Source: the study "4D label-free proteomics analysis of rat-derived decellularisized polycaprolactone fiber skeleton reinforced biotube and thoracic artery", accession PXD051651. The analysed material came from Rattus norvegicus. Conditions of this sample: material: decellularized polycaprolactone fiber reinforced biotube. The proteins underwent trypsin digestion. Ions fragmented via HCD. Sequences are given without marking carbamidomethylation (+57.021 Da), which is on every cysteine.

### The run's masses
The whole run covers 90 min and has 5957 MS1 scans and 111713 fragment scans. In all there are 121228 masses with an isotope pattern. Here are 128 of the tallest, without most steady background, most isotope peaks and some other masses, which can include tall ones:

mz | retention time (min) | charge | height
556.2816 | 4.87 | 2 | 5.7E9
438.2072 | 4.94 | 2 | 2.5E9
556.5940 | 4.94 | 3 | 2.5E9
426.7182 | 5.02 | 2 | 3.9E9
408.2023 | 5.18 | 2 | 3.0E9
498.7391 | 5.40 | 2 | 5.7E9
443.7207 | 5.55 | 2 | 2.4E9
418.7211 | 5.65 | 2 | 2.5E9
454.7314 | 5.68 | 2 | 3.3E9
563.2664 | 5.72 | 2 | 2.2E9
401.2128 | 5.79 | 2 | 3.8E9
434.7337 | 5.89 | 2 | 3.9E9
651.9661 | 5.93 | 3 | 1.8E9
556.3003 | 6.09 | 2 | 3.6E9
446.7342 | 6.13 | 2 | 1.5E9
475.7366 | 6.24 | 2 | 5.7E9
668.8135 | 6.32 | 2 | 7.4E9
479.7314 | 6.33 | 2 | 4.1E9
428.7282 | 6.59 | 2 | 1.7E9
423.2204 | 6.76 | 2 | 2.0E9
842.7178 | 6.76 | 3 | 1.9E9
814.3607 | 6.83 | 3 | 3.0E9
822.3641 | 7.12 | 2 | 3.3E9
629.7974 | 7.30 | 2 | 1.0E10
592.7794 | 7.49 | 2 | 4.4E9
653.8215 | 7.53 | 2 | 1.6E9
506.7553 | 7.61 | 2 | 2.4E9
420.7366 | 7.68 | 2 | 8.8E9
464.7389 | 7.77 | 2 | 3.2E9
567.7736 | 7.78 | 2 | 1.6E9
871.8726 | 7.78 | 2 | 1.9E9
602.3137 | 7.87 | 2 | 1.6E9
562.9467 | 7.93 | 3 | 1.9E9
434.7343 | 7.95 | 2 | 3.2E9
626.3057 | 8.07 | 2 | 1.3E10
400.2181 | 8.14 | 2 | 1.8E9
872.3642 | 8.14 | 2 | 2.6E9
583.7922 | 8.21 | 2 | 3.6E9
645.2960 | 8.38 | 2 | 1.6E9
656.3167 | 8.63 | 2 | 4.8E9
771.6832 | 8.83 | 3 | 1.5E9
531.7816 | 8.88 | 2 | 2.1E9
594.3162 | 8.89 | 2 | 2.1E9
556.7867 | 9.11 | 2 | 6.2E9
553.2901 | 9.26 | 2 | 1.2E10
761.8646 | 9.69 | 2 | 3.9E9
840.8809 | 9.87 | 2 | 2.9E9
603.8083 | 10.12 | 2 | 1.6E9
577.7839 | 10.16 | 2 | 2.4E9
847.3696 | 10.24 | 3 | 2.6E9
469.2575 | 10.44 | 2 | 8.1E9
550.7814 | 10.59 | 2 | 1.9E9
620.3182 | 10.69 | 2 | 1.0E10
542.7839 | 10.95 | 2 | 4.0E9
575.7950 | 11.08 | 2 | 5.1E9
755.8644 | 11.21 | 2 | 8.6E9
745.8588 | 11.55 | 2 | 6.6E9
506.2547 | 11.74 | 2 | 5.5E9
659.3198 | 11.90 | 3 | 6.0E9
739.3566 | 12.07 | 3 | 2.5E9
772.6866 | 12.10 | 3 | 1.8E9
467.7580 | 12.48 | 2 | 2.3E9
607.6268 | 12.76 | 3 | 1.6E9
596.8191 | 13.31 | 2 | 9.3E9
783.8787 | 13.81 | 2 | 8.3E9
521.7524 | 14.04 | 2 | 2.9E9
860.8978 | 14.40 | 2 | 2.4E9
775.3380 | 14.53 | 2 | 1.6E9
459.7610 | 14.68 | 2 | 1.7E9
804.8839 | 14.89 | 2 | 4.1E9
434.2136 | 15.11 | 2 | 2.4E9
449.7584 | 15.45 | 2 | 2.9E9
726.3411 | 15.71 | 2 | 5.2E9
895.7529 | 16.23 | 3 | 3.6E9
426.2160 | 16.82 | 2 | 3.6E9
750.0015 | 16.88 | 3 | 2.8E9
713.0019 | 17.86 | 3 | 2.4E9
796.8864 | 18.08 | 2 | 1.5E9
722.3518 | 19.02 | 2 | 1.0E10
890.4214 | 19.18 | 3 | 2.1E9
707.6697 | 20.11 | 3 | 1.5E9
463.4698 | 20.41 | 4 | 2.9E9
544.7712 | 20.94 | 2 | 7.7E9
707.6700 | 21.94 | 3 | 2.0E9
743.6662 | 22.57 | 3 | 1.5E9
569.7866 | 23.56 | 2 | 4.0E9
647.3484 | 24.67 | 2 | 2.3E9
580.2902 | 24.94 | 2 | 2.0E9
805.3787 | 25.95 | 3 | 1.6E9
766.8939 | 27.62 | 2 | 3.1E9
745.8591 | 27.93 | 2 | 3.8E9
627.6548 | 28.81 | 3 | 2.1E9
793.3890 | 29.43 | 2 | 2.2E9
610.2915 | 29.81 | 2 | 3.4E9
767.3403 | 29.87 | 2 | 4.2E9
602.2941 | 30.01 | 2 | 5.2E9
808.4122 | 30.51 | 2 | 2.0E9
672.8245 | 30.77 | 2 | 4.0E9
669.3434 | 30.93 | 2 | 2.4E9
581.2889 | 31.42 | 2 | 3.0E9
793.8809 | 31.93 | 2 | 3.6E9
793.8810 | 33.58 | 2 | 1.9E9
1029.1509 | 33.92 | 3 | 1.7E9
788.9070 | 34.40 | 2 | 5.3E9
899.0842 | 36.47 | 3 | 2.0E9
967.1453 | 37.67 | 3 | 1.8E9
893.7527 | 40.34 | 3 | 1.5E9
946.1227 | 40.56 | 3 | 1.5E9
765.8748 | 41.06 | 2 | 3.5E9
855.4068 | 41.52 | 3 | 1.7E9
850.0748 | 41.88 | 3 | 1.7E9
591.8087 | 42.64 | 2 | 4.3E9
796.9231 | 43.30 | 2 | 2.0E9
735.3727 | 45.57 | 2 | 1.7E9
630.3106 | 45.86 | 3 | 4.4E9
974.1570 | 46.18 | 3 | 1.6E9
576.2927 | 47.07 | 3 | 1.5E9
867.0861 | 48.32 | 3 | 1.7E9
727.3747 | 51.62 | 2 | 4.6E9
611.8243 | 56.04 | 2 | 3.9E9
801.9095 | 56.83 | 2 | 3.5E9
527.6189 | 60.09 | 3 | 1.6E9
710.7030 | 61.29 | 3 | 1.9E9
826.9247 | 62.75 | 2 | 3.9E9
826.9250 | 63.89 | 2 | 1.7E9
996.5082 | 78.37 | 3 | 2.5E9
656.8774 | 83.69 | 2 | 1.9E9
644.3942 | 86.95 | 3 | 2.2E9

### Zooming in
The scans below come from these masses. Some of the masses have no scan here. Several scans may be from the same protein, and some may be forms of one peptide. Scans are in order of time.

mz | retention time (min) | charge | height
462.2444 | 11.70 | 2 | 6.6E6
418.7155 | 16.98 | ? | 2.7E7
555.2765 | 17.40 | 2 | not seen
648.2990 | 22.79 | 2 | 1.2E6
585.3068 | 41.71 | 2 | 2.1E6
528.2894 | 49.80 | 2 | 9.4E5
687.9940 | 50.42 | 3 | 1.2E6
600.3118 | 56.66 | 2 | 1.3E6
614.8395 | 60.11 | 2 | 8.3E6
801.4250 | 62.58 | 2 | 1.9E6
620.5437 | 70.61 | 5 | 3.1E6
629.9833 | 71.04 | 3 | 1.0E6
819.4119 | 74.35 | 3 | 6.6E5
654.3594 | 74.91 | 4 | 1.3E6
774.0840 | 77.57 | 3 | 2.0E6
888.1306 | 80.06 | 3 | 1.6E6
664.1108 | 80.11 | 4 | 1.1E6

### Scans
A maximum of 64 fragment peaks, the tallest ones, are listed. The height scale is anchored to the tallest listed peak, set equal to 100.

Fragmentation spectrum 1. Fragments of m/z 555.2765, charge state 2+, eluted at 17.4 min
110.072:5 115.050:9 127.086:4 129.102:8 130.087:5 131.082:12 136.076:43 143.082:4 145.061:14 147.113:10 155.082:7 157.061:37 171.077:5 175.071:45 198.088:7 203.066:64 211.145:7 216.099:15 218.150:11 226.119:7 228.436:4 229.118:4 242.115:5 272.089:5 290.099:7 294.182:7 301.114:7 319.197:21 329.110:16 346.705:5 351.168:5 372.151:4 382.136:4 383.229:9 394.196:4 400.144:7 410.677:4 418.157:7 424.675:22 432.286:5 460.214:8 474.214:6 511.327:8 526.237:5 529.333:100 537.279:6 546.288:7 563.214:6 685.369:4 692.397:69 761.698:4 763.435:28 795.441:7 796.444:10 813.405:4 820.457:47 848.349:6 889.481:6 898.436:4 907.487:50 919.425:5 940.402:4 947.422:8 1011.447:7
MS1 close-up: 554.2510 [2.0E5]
Candidate sequences:
1) SDSGAYPLTAK (very strong, 99%)
Assignments: 529.333: y(5); 692.397: y(6); 203.066: b(2); 907.487: y(9); 820.457: y(8); 175.071: a(2); 136.076: Y immonium; 763.435: y(7); 319.197: y(3); 329.110: b(4)-H2O; 216.099: internal-SGA; 145.061: internal-SG; 218.150: y(2); 147.113: y(1); 383.229: internal-PLTA; 129.102: y(1)-H2O; 511.327: y(5)-H2O; 400.144: b(5)-H2O; 418.157: b(5); 198.088: internal-SGA-H2O; 290.099: b(3); 211.145: internal-PL; 563.214: b(6)-H2O; 889.481: y(9)-H2O; 346.705: y(6) 2+; 130.087: y(1)-NH3; 272.089: b(3)-H2O; 432.286: y(4)

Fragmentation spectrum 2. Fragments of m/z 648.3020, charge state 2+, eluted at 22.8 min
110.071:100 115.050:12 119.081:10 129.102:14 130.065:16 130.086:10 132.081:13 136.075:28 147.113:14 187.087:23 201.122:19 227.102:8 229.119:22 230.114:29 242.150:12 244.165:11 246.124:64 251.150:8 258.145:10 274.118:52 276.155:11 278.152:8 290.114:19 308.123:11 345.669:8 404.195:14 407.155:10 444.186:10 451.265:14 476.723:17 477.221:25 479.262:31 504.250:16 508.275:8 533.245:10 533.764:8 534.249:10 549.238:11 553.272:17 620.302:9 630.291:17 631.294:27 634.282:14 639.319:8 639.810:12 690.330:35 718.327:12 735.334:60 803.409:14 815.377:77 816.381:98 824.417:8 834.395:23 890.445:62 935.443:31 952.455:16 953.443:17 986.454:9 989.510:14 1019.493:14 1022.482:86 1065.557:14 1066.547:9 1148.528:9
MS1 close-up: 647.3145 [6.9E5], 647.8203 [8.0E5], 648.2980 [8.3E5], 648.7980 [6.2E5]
Candidate sequences:
1) SWSTVTTECPK (very strong, 99%)
Assignments: 1022.482: y(9); 246.124: a(2); 735.334: y(6); 274.118: b(2); 935.443: y(8); 834.395: y(7); 129.102: y(1)-H2O; 404.195: y(3); 147.113: y(1); 634.282: y(5); 244.165: y(2); 444.186: b(4)-H2O; 130.086: y(1)-NH3

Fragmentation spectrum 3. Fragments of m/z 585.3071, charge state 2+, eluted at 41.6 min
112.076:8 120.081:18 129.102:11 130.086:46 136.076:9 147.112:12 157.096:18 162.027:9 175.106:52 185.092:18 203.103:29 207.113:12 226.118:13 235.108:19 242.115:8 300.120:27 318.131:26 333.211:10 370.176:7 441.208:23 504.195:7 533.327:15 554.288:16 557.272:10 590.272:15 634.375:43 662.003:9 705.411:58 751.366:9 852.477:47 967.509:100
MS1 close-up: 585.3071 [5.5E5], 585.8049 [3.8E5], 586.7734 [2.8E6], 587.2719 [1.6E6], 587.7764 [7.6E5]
Candidate sequences:
1) TTDFATSLSVK (very strong, 99%)
Assignments: 967.509: y(9); 705.411: y(7); 175.106: a(2); 852.477: y(8); 130.086: y(1)-NH3; 634.375: y(6); 203.103: b(2); 300.120: b(3)-H2O; 318.131: b(3); 185.092: b(2)-H2O; 120.081: F immonium; 533.327: y(5); 147.112: y(1); 129.102: y(1)-H2O; 333.211: y(3)

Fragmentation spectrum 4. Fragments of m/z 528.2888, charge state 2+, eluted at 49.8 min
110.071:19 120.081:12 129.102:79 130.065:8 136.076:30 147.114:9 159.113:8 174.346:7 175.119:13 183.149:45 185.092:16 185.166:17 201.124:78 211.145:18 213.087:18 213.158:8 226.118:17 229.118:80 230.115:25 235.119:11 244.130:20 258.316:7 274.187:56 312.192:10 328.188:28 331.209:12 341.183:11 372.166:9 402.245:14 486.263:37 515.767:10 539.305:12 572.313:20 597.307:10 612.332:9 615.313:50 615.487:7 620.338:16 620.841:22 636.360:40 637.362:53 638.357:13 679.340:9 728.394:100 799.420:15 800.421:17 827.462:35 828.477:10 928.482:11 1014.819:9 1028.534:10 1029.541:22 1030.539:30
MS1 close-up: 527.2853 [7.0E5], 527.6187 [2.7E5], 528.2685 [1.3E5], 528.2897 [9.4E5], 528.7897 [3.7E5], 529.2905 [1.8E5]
Candidate sequences:
1) DLVIEPDVR (very strong, 99%)
Assignments: 728.394: y(6); 229.118: b(2); 201.124: a(2); 274.187: y(2); 615.313: y(5); 486.263: y(4); 827.462: y(7); 328.188: b(3); 175.119: y(1)

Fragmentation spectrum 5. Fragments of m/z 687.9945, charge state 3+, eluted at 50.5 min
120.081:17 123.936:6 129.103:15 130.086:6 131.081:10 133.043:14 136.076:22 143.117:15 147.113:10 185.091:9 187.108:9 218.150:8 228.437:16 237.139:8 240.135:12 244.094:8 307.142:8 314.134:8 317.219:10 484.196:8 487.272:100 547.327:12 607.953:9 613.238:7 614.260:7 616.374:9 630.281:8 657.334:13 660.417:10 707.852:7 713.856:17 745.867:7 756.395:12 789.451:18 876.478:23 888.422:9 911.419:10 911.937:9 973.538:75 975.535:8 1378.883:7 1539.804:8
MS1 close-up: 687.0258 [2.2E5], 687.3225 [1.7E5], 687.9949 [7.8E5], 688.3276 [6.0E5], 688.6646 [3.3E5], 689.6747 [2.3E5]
Candidate sequences:
1) VSAENEN(+0.98)GEGTPSEIMVVAK (moderate, 80%)
2) VSAEN(+0.98)ENGEGTPSEIMVVAK (very weak, 5%)
Assignments for the leading candidate: 487.272: y(9) 2+; 973.538: y(9); 876.478: y(8); 789.451: y(7); 129.103: y(1)-H2O; 547.327: y(5); 240.135: b(3)-H2O; 660.417: y(6); 147.113: y(1); 317.219: y(3); 187.108: b(2); 185.091: internal-PS; 630.281: b(6); 244.094: internal-EN; 218.150: y(2); 314.134: internal-PSE; 707.852: y(14)-H2O 2+; 613.238: b(6)-NH3; 130.086: y(1)-NH3

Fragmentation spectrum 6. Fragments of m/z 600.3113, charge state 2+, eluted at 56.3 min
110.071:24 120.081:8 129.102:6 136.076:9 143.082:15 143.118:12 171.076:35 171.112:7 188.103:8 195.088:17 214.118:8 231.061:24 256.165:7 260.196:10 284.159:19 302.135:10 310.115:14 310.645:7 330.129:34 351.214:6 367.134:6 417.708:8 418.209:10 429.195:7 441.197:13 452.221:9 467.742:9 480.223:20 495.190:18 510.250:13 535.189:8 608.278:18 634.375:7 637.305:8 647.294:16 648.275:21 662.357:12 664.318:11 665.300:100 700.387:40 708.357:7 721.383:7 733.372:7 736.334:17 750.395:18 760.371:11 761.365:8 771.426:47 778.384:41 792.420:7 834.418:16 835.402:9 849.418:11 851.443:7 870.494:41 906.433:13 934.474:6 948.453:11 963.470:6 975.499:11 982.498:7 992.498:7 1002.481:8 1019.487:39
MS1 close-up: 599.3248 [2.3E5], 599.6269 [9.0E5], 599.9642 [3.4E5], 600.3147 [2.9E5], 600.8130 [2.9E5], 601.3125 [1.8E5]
Candidate sequences:
1) DDVVAPDLDLK (very strong, 99%)
Assignments: 771.426: y(7); 870.494: y(8); 700.387: y(6); 330.129: b(3); 231.061: b(2); 441.197: internal-PDLD; 302.135: a(3); 260.196: y(2); 429.195: b(4); 129.102: y(1)-H2O

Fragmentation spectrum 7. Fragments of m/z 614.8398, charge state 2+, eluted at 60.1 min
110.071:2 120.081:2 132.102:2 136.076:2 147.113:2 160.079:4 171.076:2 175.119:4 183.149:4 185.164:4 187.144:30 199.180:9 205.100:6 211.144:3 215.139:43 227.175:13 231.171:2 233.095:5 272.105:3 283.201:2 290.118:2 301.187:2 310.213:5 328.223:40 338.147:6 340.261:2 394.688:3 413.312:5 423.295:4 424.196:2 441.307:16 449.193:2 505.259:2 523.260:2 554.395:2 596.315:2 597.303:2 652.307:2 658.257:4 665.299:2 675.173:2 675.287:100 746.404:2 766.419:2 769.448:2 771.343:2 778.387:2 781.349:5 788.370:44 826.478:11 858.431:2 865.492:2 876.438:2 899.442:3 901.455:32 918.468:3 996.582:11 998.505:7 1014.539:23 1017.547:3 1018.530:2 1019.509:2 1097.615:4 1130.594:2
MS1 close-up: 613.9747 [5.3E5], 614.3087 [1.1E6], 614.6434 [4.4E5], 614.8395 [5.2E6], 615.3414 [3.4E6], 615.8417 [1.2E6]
Candidate sequences:
1) TLLIIPECNR (very strong, 99%)
Assignments: 675.287: y(5); 788.370: y(6); 215.139: b(2); 328.223: b(3); 901.455: y(7); 187.144: a(2); 1014.539: y(8); 441.307: b(4); 227.175: internal-LL; 199.180: internal-LL-CO; 338.147: y(5) 2+; 310.213: b(3)-H2O; 413.312: a(4); 183.149: internal-IP-CO; 658.257: y(5)-NH3; 423.295: b(4)-H2O; 175.119: y(1); 211.144: internal-IP; 394.688: y(6) 2+; 449.193: y(3); 340.261: internal-LLI; 554.395: b(5); 771.343: y(6)-NH3

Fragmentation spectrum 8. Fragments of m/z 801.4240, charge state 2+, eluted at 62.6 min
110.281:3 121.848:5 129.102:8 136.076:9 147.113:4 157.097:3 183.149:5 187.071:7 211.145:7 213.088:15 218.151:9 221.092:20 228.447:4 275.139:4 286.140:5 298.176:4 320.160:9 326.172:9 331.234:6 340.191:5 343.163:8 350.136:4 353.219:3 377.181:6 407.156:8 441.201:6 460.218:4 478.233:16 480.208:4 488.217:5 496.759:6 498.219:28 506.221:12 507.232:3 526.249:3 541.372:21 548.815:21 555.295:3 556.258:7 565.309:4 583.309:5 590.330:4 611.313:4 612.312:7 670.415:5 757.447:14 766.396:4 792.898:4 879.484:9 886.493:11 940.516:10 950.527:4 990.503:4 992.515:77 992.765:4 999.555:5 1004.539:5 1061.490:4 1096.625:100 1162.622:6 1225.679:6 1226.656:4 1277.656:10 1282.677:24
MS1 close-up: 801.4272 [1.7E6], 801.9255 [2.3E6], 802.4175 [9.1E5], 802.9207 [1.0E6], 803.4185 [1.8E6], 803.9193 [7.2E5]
Candidate sequences:
1) YGVGEPLESEPLIAK (very strong, 99%)
Assignments: 1096.625: y(10); 1282.677: y(12); 541.372: y(5); 548.815: y(10) 2+; 221.092: b(2); 478.233: a(5); 757.447: y(7); 506.221: b(5); 886.493: y(8); 320.160: b(3); 218.151: y(2); 136.076: Y immonium; 129.102: y(1)-H2O; 343.163: internal-GVGE; 187.071: internal-GE; 556.258: internal-PLESE; 211.145: internal-PL; 377.181: b(4); 1225.679: y(11); 331.234: y(3); 488.217: b(5)-H2O; 183.149: internal-PL-CO; 999.555: y(9); 286.140: internal-VGE; 670.415: y(6); 147.113: y(1); 792.898: precursor-NH3 2+; 1061.490: b(10); 157.097: internal-GV

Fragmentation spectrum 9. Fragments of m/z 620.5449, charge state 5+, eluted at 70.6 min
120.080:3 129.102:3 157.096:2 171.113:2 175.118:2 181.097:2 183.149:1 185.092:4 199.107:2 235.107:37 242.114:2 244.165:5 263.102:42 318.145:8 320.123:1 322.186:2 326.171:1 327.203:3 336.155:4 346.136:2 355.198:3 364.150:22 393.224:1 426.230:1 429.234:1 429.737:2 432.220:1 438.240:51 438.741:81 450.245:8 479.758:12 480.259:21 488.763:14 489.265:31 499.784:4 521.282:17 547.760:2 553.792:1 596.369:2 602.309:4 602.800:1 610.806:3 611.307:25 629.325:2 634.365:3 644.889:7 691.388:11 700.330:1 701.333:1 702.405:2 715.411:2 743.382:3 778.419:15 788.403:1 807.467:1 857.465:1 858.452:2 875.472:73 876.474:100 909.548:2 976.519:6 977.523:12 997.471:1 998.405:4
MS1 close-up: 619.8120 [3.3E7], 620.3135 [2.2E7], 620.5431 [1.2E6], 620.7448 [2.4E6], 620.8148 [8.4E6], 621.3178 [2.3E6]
Candidate sequences:
1) SKPSKPSEPTFALDPIDPPGKPVPLNITR (strong, 90%)
Assignments: 644.889: y(12) 2+; 743.382: b(14) 2+; 120.080: F immonium; 199.107: b(2)-NH3; 175.118: y(1); 909.548: y(8); 629.325: b(12) 2+; 157.096: b(3) 2+; 702.405: y(13) 2+; 596.369: y(11) 2+; 807.467: y(15) 2+
Apparently also in the isolation window: DFTPSGIAGAFR, 2+, precursor 619.81. Ions: 263.102: b(2); 322.186: y(2); 364.150: b(3); 393.224: y(3); 450.245: y(4); 521.282: y(5); 634.365: y(6); 691.388: y(7); 778.419: y(8); 875.472: y(9); 976.519: y(10)

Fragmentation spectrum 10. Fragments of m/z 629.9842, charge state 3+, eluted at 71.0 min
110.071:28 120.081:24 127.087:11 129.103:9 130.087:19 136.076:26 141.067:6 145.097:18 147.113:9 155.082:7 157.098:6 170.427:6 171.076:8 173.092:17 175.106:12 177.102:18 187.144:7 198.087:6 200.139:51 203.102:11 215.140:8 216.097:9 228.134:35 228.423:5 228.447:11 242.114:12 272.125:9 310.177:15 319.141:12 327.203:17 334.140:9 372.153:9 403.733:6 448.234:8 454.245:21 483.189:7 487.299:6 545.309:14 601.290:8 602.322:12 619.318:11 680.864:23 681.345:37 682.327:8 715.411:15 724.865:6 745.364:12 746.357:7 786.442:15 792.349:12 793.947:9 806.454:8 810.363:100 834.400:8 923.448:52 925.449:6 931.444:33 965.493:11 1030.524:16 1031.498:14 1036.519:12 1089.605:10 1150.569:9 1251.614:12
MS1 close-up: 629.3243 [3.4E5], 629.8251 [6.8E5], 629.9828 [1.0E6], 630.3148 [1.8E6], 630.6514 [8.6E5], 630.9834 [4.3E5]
Candidate sequences:
1) ATSYTITNLIENQEYK (very strong, 99%)
Assignments: 810.363: y(6); 923.448: y(7); 136.076: Y immonium; 130.087: y(1)-NH3; 145.097: a(2); 173.092: b(2); 310.177: y(2); 1251.614: y(10); 242.114: b(3)-H2O; 792.349: y(6)-H2O; 965.493: b(9); 1150.569: y(9); 129.103: y(1)-H2O; 147.113: y(1); 372.153: internal-ENQ; 834.400: b(8)-H2O; 155.082: b(2)-H2O; 724.865: y(12)-NH3 2+

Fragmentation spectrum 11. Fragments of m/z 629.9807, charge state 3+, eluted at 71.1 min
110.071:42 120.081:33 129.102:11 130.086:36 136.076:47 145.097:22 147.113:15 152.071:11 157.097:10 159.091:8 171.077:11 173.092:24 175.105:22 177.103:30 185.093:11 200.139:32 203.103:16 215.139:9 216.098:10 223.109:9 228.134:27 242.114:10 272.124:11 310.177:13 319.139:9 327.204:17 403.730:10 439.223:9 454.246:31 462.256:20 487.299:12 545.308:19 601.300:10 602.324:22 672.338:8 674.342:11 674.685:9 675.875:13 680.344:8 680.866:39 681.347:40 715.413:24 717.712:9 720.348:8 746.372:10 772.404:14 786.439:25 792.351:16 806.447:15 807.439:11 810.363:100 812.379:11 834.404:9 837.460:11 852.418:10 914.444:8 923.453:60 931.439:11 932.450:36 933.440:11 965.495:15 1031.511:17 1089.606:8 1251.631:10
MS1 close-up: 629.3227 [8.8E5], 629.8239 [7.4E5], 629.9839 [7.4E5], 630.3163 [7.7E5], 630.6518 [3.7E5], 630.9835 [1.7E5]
The same precursor as scan 10 and at about the same time. Recurring here: scan 10's b(2), b(9), y(1), y(2), y(6), y(7) and y(10).
Candidate sequences:
1) ATSYTITNLIENQEYK (very strong, 99%)
Assignments: 810.363: y(6); 923.453: y(7); 136.076: Y immonium; 130.086: y(1)-NH3; 173.092: b(2); 145.097: a(2); 792.351: y(6)-H2O; 147.113: y(1); 965.495: b(9); 310.177: y(2); 674.342: y(11)-NH3 2+; 129.102: y(1)-H2O; 1251.631: y(10); 852.418: b(8); 242.114: b(3)-H2O; 834.404: b(8)-H2O; 439.223: y(3); 720.348: b(7)-H2O

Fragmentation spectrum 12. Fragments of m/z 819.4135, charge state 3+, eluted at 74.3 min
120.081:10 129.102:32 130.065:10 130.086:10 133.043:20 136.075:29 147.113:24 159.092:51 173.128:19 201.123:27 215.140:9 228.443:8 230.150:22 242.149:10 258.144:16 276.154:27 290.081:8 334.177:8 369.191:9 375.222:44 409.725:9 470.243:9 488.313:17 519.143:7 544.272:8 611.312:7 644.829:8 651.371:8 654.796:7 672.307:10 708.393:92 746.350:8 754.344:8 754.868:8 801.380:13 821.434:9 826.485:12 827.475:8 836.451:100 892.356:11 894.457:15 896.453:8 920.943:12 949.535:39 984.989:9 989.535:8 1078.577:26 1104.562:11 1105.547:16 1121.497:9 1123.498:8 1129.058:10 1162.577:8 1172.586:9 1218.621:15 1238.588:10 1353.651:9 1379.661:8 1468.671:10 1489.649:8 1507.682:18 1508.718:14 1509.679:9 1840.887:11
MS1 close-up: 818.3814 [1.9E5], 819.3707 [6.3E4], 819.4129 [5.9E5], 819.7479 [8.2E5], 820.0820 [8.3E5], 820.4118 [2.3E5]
Candidate sequences:
1) LSWTKPIYDGGCEIQGYIVEK (very strong, 99%)
Assignments: 836.451: y(7); 708.393: y(6); 159.092: W immonium; 375.222: y(3); 949.535: y(8); 129.102: y(1)-H2O; 136.075: Y immonium; 201.123: b(2); 276.154: y(2); 1078.577: y(9); 147.113: y(1); 230.150: internal-TK; 133.043: C(cam) immonium; 173.128: a(2); 1507.682: b(13); 488.313: y(4); 258.144: y(2)-H2O; 1218.621: b(11); 920.943: y(16) 2+; 826.485: b(7); 1104.562: b(9); 1840.887: y(16); 130.086: y(1)-NH3; 242.149: internal-IQ; 1238.588: y(10); 470.243: b(4)-H2O; 984.989: y(17) 2+; 409.725: y(7)-H2O 2+; 369.191: b(3)-H2O; 544.272: b(9)-NH3 2+; 651.371: y(5); 334.177: internal-GYI; 290.081: internal-CE; 989.535: b(8); 1489.649: b(13)-H2O; 754.344: b(13) 2+

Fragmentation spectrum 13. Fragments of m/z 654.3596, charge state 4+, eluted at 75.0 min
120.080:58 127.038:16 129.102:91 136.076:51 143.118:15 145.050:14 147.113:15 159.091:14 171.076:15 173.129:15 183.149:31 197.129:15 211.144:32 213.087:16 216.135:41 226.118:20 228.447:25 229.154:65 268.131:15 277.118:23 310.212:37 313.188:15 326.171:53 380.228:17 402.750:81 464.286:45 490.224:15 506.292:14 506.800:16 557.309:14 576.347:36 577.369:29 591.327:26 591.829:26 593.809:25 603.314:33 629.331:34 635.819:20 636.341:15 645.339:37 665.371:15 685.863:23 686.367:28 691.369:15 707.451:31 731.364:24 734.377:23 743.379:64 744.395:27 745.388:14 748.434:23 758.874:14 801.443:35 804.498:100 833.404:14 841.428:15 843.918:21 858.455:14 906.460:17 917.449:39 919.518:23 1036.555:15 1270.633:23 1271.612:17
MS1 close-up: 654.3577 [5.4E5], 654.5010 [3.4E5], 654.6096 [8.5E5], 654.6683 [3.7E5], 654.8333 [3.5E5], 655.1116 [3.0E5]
Relative to scan 9, the neutral mass is about 484.28 Da lighter. Recurring here: that scan's b(12) 2+ and b(14) 2+. Shifted by that mass, divided by the ion's charge: that scan's y(12) 2+ to 402.750 (y(8) 2+ here).
Candidate sequences:
1) SKPSKPSEPTFALDPIDPPGKPVPL (strong, 90%)
Assignments: 804.498: y(8); 402.750: y(8) 2+; 229.154: y(2); 743.379: b(14) 2+; 120.080: F immonium; 326.171: internal-LDP; 216.135: b(2); 310.212: y(3)-H2O; 576.347: internal-PPGKPV; 629.331: b(12) 2+; 211.144: y(2)-H2O; 707.451: y(7); 686.367: b(13) 2+ iso1; 593.809: b(11) 2+; 734.377: b(14)-H2O 2+; 919.518: y(9); 685.863: b(13) 2+; 380.228: internal-PPGK; 313.188: b(3); 841.428: b(8)

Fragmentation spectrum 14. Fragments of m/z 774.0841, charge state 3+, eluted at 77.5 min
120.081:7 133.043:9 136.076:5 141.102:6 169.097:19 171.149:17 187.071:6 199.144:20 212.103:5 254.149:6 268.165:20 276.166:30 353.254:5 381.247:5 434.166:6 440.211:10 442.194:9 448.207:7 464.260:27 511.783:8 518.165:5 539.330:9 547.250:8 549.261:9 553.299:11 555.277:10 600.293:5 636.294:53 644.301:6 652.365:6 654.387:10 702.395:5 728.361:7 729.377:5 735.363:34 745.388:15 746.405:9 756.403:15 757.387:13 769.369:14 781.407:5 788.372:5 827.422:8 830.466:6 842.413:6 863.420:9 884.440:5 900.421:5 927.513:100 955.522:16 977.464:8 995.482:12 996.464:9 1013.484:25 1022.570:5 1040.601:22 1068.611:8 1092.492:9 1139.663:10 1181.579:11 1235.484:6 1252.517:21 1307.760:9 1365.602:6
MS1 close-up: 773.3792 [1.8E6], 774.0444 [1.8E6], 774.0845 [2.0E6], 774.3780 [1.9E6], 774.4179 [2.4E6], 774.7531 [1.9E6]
Candidate sequences:
1) ISAVNDAGVGEPAVIPNVEIVEK (strong, 90%)
Assignments: 927.513: y(8); 464.260: y(8) 2+; 1013.484: b(11); 1040.601: y(9); 268.165: internal-PAV; 995.482: b(11)-H2O; 1181.579: b(13); 553.299: internal-PNVEI; 1139.663: y(10); 440.211: internal-PNVE; 654.387: y(12) 2+; 1307.760: y(12); 996.464: b(11)-NH3; 827.422: b(9); 728.361: b(8); 652.365: internal-PNVEIV; 830.466: y(7); 254.149: b(3)-H2O; 884.440: b(10); 381.247: internal-PAVI; 1022.570: y(9)-H2O; 600.293: b(6)
Apparently also in the isolation window: VVIGGFGDPLICDNQVSTGDTR, 3+, precursor 774.04. Ions: 199.144: b(2); 276.166: y(2); 549.261: y(5); 636.294: y(6); 735.363: y(7); 745.388: b(8); 863.420: y(8); 955.522: b(10); 977.464: y(9); 1068.611: b(11); 1092.492: y(10); 1252.517: y(11); 1365.602: y(12)

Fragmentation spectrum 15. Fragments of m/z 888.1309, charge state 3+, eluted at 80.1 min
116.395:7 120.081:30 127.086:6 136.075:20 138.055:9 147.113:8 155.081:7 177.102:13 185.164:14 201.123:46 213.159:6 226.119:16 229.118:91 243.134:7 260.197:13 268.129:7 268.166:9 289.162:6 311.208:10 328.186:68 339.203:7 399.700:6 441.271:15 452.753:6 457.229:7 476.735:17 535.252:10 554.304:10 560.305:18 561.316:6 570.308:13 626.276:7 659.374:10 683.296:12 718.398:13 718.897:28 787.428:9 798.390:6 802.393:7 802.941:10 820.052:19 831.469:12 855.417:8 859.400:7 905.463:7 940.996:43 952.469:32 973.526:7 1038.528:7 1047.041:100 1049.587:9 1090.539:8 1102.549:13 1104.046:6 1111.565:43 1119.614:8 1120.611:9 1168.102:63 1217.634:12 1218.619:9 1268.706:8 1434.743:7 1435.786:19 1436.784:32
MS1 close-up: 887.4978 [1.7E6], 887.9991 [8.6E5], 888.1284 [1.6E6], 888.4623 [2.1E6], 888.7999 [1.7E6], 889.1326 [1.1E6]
Candidate sequences:
1) DLVIEPDVRPAFSSYSVQVGQDLK (strong, 90%)
Assignments: 1047.041: y(19) 2+; 229.118: b(2); 328.186: b(3); 1168.102: y(21) 2+; 201.123: a(2); 1111.565: y(20) 2+; 940.996: y(17) 2+; 120.081: F immonium; 136.075: Y immonium; 560.305: y(5); 441.271: b(4); 185.164: internal-LV-CO; 570.308: b(5); 260.197: y(2); 1102.549: y(20)-H2O 2+; 1217.634: y(22) 2+; 659.374: y(6); 787.428: y(7); 147.113: y(1); 973.526: y(9); 1038.528: y(19)-NH3 2+; 243.134: internal-IE; 213.159: internal-LV

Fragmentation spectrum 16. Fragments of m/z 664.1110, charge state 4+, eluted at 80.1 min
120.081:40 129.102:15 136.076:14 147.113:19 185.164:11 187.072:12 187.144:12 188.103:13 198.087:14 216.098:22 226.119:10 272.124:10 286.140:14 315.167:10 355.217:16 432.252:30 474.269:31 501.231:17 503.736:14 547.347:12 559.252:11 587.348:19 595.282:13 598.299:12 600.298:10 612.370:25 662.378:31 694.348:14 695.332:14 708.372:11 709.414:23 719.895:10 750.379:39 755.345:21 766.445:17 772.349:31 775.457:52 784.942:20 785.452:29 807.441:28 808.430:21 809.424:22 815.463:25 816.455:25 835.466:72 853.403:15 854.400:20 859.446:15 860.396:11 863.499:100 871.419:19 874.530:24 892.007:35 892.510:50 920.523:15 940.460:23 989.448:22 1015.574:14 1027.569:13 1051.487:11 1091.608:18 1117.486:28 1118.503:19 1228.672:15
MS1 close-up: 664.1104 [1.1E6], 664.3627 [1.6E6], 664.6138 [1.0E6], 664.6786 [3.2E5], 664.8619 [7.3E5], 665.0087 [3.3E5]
Candidate sequences:
1) NTVGEVGDVITIQVHDIPGPPTGPIK (very strong, 99%)
Assignments: 863.499: y(9); 835.466: y(16) 2+; 892.510: y(17) 2+ iso1; 892.007: y(17) 2+; 772.349: b(8); 432.252: y(9) 2+; 612.370: y(6); 216.098: b(2); 784.942: y(15) 2+; 871.419: b(9); 147.113: y(1); 1091.608: y(11); 501.231: b(5); 766.445: y(8); 355.217: y(7) 2+; 1228.672: y(12); 853.403: b(9)-H2O; 129.102: y(1)-H2O; 198.087: b(2)-H2O; 286.140: internal-VGE; 1027.569: y(20) 2+; 188.103: a(2); 187.072: internal-GE; 719.895: y(14)-NH3 2+; 315.167: b(3); 600.298: b(6); 272.124: internal-VGD
Apparently also in the isolation window: FVDHVFDEQVIDSLTVK, 3+, precursor 664.34. Ions: 547.347: y(5); 598.299: b(5); 775.457: y(7); 860.396: b(7); 874.530: y(8)

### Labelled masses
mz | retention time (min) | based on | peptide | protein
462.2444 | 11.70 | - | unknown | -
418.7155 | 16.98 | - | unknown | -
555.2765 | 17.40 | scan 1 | SDSGAYPLTAK | Ttn
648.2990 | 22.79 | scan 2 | SWSTVTTECPK | Ttn
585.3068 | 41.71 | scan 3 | TTDFATSLSVK | Ttn
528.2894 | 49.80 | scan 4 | DLVIEPDVR | Ttn
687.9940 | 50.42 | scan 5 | VSAENEN(+0.98)GEGTPSEIMVVAK (uncertain) | Ttn
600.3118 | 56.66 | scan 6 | DDVVAPDLDLK | Ttn
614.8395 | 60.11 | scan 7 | TLLIIPECNR | Ttn
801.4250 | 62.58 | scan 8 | YGVGEPLESEPLIAK | Ttn
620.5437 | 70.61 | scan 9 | SKPSKPSEPTFALDPIDPPGKPVPLNITR | Ttn
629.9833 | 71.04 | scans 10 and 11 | ATSYTITNLIENQEYK | Ttn
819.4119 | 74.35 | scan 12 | LSWTKPIYDGGCEIQGYIVEK | Ttn
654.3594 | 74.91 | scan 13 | SKPSKPSEPTFALDPIDPPGKPVPL | Ttn
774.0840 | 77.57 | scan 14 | ISAVNDAGVGEPAVIPNVEIVEK | Ttn
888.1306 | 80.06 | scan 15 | DLVIEPDVRPAFSSYSVQVGQDLK | Ttn
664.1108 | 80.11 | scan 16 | NTVGEVGDVITIQVHDIPGPPTGPIK | Ttn

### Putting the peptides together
- Scans 1, 2, 3, 4, 5, 6, 7, 8, 9, 10, 11, 12, 13, 14, 15 and 16: 15 peptides of Titin (Ttn, A0A8I5ZUN3). These scans cover residues 20157-20167, 20280-20310, 21073-21095, 21155-21164, 21456-21492, 21667-21695, 22138-22153, 22919-22929, 23042-23056, 23181-23201 and 23550-23573 of its 33800 residues.